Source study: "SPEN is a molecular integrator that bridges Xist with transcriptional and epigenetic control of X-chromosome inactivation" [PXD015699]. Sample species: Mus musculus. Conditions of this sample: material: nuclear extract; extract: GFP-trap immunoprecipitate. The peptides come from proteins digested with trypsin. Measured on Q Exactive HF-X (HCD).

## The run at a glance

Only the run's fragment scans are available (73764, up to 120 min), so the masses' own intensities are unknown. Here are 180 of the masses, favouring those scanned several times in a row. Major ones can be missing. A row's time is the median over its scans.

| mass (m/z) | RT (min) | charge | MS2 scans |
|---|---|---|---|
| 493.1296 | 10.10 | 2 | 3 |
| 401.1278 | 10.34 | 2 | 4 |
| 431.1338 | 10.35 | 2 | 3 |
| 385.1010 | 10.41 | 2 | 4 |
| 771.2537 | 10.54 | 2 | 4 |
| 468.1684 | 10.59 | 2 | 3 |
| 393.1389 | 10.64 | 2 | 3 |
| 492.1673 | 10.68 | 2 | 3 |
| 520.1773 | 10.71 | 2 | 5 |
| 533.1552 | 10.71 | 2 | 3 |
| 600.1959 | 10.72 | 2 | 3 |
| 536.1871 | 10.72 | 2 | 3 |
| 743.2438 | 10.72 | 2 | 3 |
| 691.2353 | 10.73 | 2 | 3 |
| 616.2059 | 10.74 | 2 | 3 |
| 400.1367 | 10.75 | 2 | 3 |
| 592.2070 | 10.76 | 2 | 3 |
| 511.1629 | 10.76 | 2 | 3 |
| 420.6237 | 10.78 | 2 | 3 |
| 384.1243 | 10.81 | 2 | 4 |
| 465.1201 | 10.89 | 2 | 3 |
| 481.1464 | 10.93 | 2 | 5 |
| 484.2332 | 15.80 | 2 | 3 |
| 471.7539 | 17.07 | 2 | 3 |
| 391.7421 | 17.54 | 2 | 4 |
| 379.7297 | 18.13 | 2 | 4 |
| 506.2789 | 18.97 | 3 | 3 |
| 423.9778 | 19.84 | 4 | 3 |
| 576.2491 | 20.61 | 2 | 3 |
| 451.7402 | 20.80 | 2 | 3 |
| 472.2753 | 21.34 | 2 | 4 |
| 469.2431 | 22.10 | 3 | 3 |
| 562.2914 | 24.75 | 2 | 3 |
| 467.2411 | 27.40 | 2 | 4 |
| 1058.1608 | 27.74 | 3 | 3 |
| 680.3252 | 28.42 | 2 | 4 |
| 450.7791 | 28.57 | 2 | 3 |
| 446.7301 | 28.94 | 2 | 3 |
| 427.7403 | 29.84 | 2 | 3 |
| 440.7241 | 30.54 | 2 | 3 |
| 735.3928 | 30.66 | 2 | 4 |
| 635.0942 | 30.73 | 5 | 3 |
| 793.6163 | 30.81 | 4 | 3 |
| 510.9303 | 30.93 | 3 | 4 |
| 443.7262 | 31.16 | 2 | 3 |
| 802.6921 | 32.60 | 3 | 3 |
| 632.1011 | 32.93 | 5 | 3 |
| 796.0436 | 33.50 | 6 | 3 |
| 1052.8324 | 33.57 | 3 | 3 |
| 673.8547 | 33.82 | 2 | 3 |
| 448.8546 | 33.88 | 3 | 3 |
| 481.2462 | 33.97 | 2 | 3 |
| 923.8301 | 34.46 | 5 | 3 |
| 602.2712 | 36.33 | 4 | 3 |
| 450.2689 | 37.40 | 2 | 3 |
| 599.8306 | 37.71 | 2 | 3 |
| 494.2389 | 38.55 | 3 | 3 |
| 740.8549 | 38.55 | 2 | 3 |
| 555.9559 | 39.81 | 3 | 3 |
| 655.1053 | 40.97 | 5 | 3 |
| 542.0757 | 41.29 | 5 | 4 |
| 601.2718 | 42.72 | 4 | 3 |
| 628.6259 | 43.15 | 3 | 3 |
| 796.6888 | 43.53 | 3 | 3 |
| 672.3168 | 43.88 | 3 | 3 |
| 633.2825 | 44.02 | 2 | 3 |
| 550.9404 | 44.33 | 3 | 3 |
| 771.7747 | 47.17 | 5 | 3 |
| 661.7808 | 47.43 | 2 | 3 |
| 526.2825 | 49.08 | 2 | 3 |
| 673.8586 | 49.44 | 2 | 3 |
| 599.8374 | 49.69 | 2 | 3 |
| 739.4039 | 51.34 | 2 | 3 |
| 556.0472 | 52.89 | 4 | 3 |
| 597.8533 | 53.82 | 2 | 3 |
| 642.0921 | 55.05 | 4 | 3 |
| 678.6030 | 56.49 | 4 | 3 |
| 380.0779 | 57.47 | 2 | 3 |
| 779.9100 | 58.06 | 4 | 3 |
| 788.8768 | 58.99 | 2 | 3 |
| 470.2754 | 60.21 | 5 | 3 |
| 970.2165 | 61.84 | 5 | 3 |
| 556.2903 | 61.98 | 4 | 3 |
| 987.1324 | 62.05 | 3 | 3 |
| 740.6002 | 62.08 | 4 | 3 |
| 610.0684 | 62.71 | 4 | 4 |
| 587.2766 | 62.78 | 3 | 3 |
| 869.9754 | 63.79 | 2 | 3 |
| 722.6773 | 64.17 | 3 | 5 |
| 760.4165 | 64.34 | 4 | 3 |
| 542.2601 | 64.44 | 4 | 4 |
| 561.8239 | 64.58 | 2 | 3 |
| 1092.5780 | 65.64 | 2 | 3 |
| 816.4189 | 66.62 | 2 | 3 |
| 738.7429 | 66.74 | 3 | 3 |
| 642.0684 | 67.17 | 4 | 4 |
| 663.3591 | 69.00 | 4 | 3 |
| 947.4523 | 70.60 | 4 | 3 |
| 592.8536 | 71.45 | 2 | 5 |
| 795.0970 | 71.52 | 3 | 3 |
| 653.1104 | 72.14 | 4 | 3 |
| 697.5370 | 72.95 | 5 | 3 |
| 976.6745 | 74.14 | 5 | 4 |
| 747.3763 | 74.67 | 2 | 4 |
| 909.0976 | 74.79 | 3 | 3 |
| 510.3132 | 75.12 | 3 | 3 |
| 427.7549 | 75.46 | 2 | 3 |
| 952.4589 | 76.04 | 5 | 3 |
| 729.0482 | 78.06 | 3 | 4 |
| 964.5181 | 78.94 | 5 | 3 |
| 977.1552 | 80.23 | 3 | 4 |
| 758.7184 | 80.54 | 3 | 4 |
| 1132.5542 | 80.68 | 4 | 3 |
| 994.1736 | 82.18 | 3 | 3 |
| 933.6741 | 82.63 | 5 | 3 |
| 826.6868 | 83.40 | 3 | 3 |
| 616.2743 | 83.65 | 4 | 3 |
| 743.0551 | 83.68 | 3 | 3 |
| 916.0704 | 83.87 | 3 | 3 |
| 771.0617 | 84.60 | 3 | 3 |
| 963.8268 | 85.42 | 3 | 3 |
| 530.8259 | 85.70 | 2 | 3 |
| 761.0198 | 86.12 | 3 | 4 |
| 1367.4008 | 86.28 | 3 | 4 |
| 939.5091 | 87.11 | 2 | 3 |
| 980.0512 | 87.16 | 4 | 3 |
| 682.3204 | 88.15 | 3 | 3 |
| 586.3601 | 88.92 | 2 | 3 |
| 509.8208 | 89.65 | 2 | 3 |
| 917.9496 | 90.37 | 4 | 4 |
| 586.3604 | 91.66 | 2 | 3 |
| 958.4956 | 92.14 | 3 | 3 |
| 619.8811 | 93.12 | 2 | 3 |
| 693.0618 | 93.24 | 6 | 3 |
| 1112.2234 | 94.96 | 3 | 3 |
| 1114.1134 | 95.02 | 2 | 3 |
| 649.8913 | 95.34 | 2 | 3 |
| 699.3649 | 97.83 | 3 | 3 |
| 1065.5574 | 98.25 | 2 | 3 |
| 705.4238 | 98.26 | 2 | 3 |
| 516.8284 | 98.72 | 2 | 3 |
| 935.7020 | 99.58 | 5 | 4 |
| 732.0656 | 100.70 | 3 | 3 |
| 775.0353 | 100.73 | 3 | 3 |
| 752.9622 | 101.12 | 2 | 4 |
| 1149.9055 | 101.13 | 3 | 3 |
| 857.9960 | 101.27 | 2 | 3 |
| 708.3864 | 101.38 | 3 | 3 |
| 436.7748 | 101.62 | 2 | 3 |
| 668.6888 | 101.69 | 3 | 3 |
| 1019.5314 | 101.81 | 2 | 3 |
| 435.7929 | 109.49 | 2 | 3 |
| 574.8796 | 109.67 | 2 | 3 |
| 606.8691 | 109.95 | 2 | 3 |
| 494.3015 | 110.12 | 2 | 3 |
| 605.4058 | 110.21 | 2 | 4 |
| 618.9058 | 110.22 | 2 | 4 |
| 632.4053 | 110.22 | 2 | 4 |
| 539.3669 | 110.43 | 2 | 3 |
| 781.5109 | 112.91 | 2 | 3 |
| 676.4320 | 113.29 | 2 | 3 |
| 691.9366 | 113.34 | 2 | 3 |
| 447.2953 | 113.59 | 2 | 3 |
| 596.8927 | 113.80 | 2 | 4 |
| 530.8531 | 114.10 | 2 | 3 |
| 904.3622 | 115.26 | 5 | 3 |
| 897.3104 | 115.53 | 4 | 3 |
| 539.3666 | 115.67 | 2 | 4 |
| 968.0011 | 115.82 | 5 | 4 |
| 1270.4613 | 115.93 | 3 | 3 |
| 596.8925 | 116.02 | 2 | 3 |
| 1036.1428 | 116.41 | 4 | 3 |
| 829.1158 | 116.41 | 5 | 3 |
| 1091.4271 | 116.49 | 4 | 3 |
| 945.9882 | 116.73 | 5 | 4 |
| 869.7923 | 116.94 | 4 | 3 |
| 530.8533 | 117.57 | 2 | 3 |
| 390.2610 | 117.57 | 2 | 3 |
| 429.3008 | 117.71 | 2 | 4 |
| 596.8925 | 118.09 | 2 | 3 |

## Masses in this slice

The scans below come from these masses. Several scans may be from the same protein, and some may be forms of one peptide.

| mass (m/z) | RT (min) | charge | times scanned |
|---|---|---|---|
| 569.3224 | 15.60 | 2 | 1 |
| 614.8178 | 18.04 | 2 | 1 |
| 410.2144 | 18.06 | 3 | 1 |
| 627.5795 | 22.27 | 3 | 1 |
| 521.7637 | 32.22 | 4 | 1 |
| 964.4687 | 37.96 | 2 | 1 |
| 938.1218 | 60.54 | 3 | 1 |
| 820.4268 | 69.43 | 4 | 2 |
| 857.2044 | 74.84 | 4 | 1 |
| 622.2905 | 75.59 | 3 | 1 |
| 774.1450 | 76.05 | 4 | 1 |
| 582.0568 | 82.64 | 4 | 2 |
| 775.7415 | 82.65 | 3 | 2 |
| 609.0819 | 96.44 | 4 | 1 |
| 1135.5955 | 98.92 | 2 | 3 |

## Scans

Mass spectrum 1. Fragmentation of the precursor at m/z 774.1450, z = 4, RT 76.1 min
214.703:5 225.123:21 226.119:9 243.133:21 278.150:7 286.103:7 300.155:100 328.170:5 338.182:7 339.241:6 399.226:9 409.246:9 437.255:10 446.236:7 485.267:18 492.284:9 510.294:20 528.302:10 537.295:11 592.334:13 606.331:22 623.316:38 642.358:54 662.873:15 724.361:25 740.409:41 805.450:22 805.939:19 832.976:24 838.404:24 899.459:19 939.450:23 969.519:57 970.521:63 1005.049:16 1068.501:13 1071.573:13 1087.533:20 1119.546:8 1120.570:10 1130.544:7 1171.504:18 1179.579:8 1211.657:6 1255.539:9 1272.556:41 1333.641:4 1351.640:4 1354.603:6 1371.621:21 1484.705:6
Call: [+42.0106]-SIGVPIKVLHEAEGHIVTCETNTGEVYR [firm]
Peak annotations:
- y2, 338.182
- y3, 437.255
- y5, 623.316
- y6, 724.361
- y7, 838.404
- y8, 939.450
- y9, 1068.501
- y10, 1171.504
- y11, 1272.556
- y12, 1371.621
- y13, 1484.705
- b2, 243.133
- b3, 300.155
- b4, 399.226
- b15^3, 537.295
- y11-NH3, 1255.539
- y12-NH3, 1354.603
- b2-H2O, 225.123
- internal PIK, 339.241

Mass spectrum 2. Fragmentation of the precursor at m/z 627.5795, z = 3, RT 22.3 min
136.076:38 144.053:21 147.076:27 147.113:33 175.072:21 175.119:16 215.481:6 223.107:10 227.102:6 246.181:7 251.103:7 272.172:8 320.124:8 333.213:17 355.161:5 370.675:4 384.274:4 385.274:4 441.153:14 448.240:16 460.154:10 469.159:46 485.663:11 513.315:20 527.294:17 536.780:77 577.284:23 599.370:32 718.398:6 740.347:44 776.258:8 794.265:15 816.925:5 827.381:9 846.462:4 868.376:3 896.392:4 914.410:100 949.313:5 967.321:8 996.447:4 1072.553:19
Call: unknown

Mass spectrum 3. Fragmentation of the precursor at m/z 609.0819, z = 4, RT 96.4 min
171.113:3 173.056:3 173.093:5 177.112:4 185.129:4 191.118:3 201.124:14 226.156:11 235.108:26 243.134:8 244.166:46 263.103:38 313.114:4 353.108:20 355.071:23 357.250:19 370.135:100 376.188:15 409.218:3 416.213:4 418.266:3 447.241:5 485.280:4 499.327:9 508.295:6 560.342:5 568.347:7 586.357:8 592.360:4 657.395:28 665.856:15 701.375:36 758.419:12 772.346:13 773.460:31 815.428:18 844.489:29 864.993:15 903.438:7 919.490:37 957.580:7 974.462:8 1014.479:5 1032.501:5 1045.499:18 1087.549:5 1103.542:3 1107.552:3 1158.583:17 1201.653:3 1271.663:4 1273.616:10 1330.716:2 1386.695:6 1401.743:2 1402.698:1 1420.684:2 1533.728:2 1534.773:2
Call: KLSGLSAFDIAEELVRTMDLPK [good]
Peak annotations:
- y2, 244.166
- y3, 357.250
- y10, 1201.653
- y11, 1330.716
- y11^2, 665.856
- y12, 1401.743
- y12^2, 701.375
- y14^2, 815.428
- b5, 499.327
- b6, 586.357
- b7, 657.395
- b9, 919.490
- y2-H2O, 226.156
- b6-H2O, 568.347
- internal FDI, 376.188

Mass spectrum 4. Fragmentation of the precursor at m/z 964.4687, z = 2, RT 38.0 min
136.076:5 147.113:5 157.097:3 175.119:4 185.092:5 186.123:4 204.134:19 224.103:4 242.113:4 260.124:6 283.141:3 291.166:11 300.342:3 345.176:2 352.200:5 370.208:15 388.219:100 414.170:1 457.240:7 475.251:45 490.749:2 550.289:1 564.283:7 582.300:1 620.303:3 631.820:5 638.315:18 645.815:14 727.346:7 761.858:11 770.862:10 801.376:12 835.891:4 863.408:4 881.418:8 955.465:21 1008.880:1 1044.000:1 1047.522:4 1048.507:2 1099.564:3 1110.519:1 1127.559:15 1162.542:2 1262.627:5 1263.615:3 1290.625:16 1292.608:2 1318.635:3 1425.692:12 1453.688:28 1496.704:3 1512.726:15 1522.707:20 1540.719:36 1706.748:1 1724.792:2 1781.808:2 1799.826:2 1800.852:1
Call: SGLSAGHRDVFYYSPSGK [firm]
Peak annotations:
- y1, 147.113
- y2, 204.134
- y3, 291.166
- y4, 388.219
- y5, 475.251
- y6, 638.315
- y7, 801.376
- y9, 1047.522
- y10, 1162.542
- y11, 1318.635
- y13, 1512.726
- y15^2, 835.891
- b4, 345.176
- b9, 881.418
- b10^2, 490.749
- b11, 1127.559
- b11^2, 564.283
- b12, 1290.625
- b12^2, 645.815
- b13, 1453.688
- b13^2, 727.346
- b14, 1540.719
- b14^2, 770.862
- b16, 1724.792
- b17, 1781.808
- y2-H2O, 186.123
- y4-H2O, 370.208
- y5-H2O, 457.240
- y6-H2O, 620.303
- b9-H2O, 863.408
- b14-H2O, 1522.707
- b14-H2O^2, 761.858
- a11, 1099.564
- a12, 1262.627
- a13, 1425.692
- precursor-H2O^2, 955.465
- internal SP-CO, 157.097
- internal SP, 185.092
- internal PSG-H2O, 224.103
- internal PSG, 242.113
- immonium Y, 136.076

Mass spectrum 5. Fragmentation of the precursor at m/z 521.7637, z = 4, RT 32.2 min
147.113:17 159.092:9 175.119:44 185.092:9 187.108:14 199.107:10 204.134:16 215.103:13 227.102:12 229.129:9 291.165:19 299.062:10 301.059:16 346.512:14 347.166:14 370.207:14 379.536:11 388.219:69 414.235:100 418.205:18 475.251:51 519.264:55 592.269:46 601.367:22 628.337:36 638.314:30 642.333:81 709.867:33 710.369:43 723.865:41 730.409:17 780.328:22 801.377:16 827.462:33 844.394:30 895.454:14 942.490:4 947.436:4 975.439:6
Relative to scan 4, the neutral mass is about 156.10 Da heavier. Recurring here: that scan's y1, y2, y3, y4, y5, y6 and y7. Shifted by that mass, divided by the ion's charge: that scan's b11^2 to 642.333 (b12^2 here), b12^2 to 723.865 (b13^2 here).
Call: RSGLSAGHRDVFYYSPSGK [firm]
Peak annotations:
- y1, 147.113
- y2, 204.134
- y3, 291.165
- y4, 388.219
- y5, 475.251
- y6, 638.314
- y7, 801.377
- b10^2, 519.264
- b10^3, 346.512
- b11^3, 379.536
- b12^2, 642.333
- b13^2, 723.865
- y2-NH3, 187.108
- y4-H2O, 370.207
- internal SP, 185.092
- internal DV, 215.103

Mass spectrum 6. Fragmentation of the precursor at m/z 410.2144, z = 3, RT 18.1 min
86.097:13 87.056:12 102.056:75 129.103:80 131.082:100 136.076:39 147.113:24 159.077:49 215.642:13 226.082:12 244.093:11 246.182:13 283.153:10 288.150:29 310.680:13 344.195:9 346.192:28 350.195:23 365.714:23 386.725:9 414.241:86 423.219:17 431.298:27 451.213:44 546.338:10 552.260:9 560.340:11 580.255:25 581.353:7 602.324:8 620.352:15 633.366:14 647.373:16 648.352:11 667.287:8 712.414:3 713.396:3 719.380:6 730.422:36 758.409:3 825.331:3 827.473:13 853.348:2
Call: SAENPPSGSVRK [firm]
Peak annotations:
- y1, 147.113
- y5, 546.338
- y6, 633.366
- y7, 730.422
- y7^2, 365.714
- y8, 827.473
- y8^2, 414.241
- b2, 159.077
- y1-H2O, 129.103
- y7-H2O, 712.414
- y7-NH3, 713.396
- a2, 131.082
- immonium N, 87.056
- immonium E, 102.056

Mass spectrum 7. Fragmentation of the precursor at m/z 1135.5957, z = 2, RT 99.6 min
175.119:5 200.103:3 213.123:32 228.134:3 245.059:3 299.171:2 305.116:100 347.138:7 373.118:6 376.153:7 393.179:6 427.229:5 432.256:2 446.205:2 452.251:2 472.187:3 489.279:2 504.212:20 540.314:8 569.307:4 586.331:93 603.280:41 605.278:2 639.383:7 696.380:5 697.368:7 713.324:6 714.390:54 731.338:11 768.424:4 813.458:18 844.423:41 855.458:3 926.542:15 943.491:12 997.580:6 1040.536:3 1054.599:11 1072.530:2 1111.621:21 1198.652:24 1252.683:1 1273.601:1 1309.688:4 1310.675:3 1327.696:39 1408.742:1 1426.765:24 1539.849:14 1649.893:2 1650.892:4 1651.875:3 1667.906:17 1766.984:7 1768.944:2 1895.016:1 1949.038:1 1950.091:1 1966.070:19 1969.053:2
Call: SPWIETEIGYPAIINKEGPR [fair]; else NLWVSQKRQQASFPGDRPR [speculative]
Another sequence also explains some of the peaks.
Peak annotations for the leading candidate:
- y1, 175.119
- y5, 586.331
- y7, 813.458
- y8, 926.542
- y9, 997.580
- b11, 1273.601
- y5-NH3, 569.307

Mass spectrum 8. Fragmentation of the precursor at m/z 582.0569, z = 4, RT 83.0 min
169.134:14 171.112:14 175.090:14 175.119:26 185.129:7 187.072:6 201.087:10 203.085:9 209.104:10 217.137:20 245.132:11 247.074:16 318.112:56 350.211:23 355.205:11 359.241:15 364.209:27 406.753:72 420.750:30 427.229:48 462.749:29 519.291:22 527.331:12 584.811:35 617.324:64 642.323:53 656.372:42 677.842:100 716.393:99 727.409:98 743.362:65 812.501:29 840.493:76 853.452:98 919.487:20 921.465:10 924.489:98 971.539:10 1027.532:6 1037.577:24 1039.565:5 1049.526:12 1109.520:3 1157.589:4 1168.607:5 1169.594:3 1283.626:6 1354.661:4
Call: KRLEEALMADMLAHVEELAR [firm]
Peak annotations:
- y1, 175.119
- y3, 359.241
- y5, 617.324
- y6, 716.393
- y7, 853.452
- y7^2, 427.229
- y8, 924.489
- y8^2, 462.749
- y9, 1037.577
- y9^2, 519.291
- y10, 1168.607
- y10^2, 584.811
- y11^2, 642.323
- y12^2, 677.842
- y13^2, 743.362
- b4, 527.331
- b5, 656.372
- b6, 727.409
- b6^2, 364.209
- b7, 840.493
- b7^2, 420.750
- b8, 971.539
- b10, 1157.589
- b6-H2O^2, 355.205
- a7, 812.501
- internal MA-CO, 175.090
- internal AL, 185.129
- internal AD, 187.072
- internal EA, 201.087
- internal MA, 203.085
- internal AH, 209.104
- internal LM-CO, 217.137
- internal LM, 245.132
- internal DM, 247.074
- internal MAD, 318.112

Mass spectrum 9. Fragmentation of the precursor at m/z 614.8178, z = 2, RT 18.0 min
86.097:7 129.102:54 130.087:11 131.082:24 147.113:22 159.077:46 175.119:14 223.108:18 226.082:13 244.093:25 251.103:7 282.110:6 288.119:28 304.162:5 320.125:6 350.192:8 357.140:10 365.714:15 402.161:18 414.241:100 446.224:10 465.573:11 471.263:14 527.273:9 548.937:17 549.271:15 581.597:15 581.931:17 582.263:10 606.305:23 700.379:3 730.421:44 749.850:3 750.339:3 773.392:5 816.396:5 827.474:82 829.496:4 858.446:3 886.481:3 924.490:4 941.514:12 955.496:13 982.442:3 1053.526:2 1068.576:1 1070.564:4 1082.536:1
Same neutral mass as scan 6, at another charge and at about the same time. The peaks in common include scan 6's b2, y1, y7, y7^2, y8 and y8^2.
Call: SAENPPSGSVRK [good]
Peak annotations:
- y1, 147.113
- y7, 730.421
- y7^2, 365.714
- y8, 827.474
- y8^2, 414.241
- y9, 941.514
- y9^2, 471.263
- y10, 1070.564
- b2, 159.077
- b3, 288.119
- b4, 402.161
- y1-H2O, 129.102
- y1-NH3, 130.087
- y9-NH3, 924.490
- y10-NH3, 1053.526
- y10-NH3^2, 527.273
- a2, 131.082
- precursor-NH3^2, 606.305
- internal EN-H2O, 226.082
- internal EN, 244.093

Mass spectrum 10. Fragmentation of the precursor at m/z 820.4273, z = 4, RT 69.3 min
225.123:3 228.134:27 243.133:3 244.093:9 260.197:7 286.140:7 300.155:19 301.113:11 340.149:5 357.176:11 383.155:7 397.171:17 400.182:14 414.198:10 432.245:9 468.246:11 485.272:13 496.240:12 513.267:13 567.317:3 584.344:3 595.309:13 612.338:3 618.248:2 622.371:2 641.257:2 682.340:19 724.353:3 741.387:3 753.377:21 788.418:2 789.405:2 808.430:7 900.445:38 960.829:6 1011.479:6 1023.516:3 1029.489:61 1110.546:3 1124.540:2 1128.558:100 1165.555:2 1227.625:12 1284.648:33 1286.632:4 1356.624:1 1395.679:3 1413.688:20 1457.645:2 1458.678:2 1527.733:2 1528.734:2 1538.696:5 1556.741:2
Relative to scan 1, this peptide measures about 185.13 Da heavier. Shared peaks include that scan's b2 and b3. Shifted by that mass: that scan's y3 to 622.371 (y5 here), y5 to 808.430 (y7 here), y7 to 1023.516 (y9 here), y10 to 1356.624 (y12 here), y12 to 1556.741 (y14 here).
Call: [+42.0106]-SIGVPIKVLHEAEGHIVTCETNTGEVYRGK [good]
Peak annotations:
- y5, 622.371
- y7, 808.430
- y9, 1023.516
- y12, 1356.624
- y13, 1457.645
- y14, 1556.741
- y21^2, 1165.555
- y26^3, 960.829
- b2, 243.133
- b3, 300.155
- y14-H2O, 1538.696
- b2-H2O, 225.123
- b23-NH3^2, 1227.625
Looks chimeric with: LNEGVVEFASYGDLK (2+), giving b2 228.134, y2 260.197, b3 357.176, b4 414.198, y4 432.245, b5 513.267, y5 595.309, b6 612.338, y6 682.340, y7 753.377, y8 900.445, y9 1029.489, y10 1128.558, y12 1284.648, y13 1413.688, y14 1527.733

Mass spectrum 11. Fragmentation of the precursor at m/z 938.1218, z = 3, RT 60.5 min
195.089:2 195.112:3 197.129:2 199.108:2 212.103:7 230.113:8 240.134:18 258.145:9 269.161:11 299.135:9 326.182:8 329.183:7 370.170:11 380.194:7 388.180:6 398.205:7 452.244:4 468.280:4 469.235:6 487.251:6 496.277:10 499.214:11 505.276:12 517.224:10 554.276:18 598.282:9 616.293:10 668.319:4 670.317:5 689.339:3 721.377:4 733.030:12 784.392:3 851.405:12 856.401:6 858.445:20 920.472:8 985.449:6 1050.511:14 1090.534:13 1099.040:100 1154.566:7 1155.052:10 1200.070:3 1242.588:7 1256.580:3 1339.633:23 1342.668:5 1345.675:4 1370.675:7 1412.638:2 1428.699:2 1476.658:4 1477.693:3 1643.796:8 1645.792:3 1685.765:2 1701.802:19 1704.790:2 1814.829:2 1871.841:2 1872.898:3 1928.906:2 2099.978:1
Call: VSAASAEPPSTLPGAHPGLSESTNPMGHL [firm]
Peak annotations:
- y2, 269.161
- y3, 326.182
- y5, 554.276
- y6, 668.319
- y8, 856.401
- y9, 985.449
- y12, 1242.588
- y13, 1339.633
- y13^2, 670.317
- y17, 1701.802
- y17^2, 851.405
- y21^2, 1050.511
- y22^2, 1099.040
- b3, 258.145
- b4, 329.183
- b6, 487.251
- b7, 616.293
- y22-NH3^2, 1090.534
- y23-NH3^2, 1155.052
- b3-H2O, 240.134
- b5-H2O, 398.205
- b7-H2O, 598.282
- internal GH, 195.089
- internal PP, 195.112
- internal NP, 212.103
- internal SAA, 230.113
- internal PPSTL, 496.277

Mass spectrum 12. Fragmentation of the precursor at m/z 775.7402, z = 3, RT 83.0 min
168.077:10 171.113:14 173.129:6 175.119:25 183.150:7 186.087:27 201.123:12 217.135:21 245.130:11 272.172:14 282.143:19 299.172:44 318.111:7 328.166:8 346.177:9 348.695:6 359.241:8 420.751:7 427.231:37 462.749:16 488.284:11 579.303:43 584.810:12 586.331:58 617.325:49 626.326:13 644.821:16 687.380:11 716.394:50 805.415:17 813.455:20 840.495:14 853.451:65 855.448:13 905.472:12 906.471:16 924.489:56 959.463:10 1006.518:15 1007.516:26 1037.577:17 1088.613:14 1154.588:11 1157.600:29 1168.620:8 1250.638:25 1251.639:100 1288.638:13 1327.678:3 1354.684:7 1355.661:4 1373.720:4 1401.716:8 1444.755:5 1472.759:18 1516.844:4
Same neutral mass as scan 8, in a different charge state and at about the same time. Shared peaks include that scan's y6, y7, y7^2, y8, y8^2, y9, y10 and y10^2.
Call: KRLEEALMADMLAHVEELAR [firm]
Peak annotations:
- y1, 175.119
- y3, 359.241
- y4, 488.284
- y5, 617.325
- y6, 716.394
- y7, 853.451
- y7^2, 427.231
- y8, 924.489
- y8^2, 462.749
- y9, 1037.577
- y10, 1168.620
- y10^2, 584.810
- y12, 1354.684
- b7, 840.495
- b7^2, 420.751
- b10, 1157.600
- b10^2, 579.303
- b11, 1288.638
- b11^2, 644.821
- b12, 1401.716
- b13, 1472.759
- b14^2, 805.415
- a12, 1373.720
- internal LM-CO, 217.135
- internal LM, 245.130
- internal MAD, 318.111
Looks chimeric with: QGLPFTIFQGGMPR (2+), giving b2 186.087, y2 272.172, b3 299.172, y8 905.472, y9 1006.518, y11 1250.638

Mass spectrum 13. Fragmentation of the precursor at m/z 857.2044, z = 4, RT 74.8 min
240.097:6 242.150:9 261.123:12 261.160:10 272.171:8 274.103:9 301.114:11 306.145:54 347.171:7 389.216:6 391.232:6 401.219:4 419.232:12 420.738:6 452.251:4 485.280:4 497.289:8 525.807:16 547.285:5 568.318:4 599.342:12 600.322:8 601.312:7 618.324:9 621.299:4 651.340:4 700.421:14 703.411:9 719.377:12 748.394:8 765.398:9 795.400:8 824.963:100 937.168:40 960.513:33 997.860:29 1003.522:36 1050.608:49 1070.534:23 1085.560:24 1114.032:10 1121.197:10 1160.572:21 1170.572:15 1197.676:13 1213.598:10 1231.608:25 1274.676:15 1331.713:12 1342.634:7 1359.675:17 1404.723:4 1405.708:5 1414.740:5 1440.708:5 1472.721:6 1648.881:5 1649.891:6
Call: SAFLQAFLGNSLGEARDPPEKFPLHTINTVR [good]
Peak annotations:
- y6, 703.411
- y7^2, 420.738
- y9, 1050.608
- y9^2, 525.807
- y10, 1197.676
- y10^2, 599.342
- y14^2, 824.963
- y23^2, 1274.676
- b3, 306.145
- b4, 419.232
- b5, 547.285
- b6, 618.324
- b7, 765.398
- b4-H2O, 401.219
- a4, 391.232
- internal LQ, 242.150
- internal FL, 261.160
- internal QAF, 347.171
- internal FLQ, 389.216
- internal PPEK, 452.251

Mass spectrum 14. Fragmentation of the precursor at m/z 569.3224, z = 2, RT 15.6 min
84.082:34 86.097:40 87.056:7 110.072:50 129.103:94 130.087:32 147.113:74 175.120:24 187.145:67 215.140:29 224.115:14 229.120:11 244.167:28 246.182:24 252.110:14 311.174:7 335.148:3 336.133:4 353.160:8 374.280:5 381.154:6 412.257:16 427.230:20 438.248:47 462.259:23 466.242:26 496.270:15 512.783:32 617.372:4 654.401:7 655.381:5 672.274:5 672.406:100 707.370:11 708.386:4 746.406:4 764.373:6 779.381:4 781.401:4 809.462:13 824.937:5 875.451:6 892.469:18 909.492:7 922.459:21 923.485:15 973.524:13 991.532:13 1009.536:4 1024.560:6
Call: ITNHPSNKVK [firm]
Peak annotations:
- y1, 147.113
- y2, 246.182
- y3, 374.280
- y6, 672.406
- y7, 809.462
- y8^2, 462.259
- y9, 1024.560
- y9^2, 512.783
- b2, 215.140
- b4, 466.242
- b7, 764.373
- b8, 892.469
- b9, 991.532
- b9^2, 496.270
- y1-H2O, 129.103
- y1-NH3, 130.087
- y6-H2O, 654.401
- y6-NH3, 655.381
- b3-H2O, 311.174
- b8-NH3, 875.451
- b9-H2O, 973.524
- a2, 187.145
- a4, 438.248
- internal NH-CO, 224.115
- internal NH, 252.110
- internal TNH-H2O, 335.148
- internal TNH, 353.160
- internal PSNK, 427.230
- immonium K-NH3, 84.082
- immonium L/I, 86.097
- immonium N, 87.056
- immonium H, 110.072

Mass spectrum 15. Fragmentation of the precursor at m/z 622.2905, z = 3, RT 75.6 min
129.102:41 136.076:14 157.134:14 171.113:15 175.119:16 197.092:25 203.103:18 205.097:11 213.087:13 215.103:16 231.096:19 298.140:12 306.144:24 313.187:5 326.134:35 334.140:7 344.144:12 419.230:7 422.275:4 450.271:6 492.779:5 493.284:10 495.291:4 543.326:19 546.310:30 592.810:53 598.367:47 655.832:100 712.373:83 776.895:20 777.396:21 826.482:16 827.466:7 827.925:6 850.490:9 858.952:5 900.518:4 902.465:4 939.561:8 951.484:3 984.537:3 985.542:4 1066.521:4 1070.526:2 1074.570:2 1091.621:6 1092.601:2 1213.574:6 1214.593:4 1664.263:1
Call: not identified

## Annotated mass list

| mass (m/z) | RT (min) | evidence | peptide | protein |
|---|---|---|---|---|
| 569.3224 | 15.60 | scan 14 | ITNHPSNKVK | Mbd3 |
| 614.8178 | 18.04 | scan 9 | SAENPPSGSVRK | Morf4l2 |
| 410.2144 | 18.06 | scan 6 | SAENPPSGSVRK | Morf4l2 |
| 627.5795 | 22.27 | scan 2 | unknown | - |
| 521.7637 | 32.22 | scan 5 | RSGLSAGHRDVFYYSPSGK | Mbd3 |
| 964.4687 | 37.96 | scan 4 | SGLSAGHRDVFYYSPSGK | Mbd3 |
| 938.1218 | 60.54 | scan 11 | VSAASAEPPSTLPGAHPGLSESTNPMGHL | a variant or close relative of Tcf12 |
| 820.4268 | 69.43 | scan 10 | [+42.0106]-SIGVPIKVLHEAEGHIVTCETNTGEVYRGK | Snrpd3 |
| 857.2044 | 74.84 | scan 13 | SAFLQAFLGNSLGEARDPPEKFPLHTINTVR | Rhot2 |
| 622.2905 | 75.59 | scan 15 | unknown | - |
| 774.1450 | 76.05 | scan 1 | [+42.0106]-SIGVPIKVLHEAEGHIVTCETNTGEVYR | Snrpd3 |
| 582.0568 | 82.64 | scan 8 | KRLEEALMADMLAHVEELAR | Mbd3 |
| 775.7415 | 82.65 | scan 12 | KRLEEALMADMLAHVEELAR | Mbd3 |
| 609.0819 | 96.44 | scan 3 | KLSGLSAFDIAEELVRTMDLPK | Mbd3 |
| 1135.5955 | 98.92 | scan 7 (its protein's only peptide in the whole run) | SPWIETEIGYPAIINKEGPR (uncertain) | Sult2a2, if the peptide is right (rests on one peptide) |

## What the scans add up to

- Scans 1 and 10: 2 peptides of Small nuclear ribonucleoprotein Sm D3 (Snrpd3, P62320). These scans cover residues 2-31 of its 126 residues.
- Scans 3, 4, 5, 8, 12 and 14: 5 peptides of Methyl-CpG-binding domain protein 3 (Mbd3, Q9Z2D8). These scans cover residues 23-41, 115-124, 142-163 and 237-256 of its 285 residues.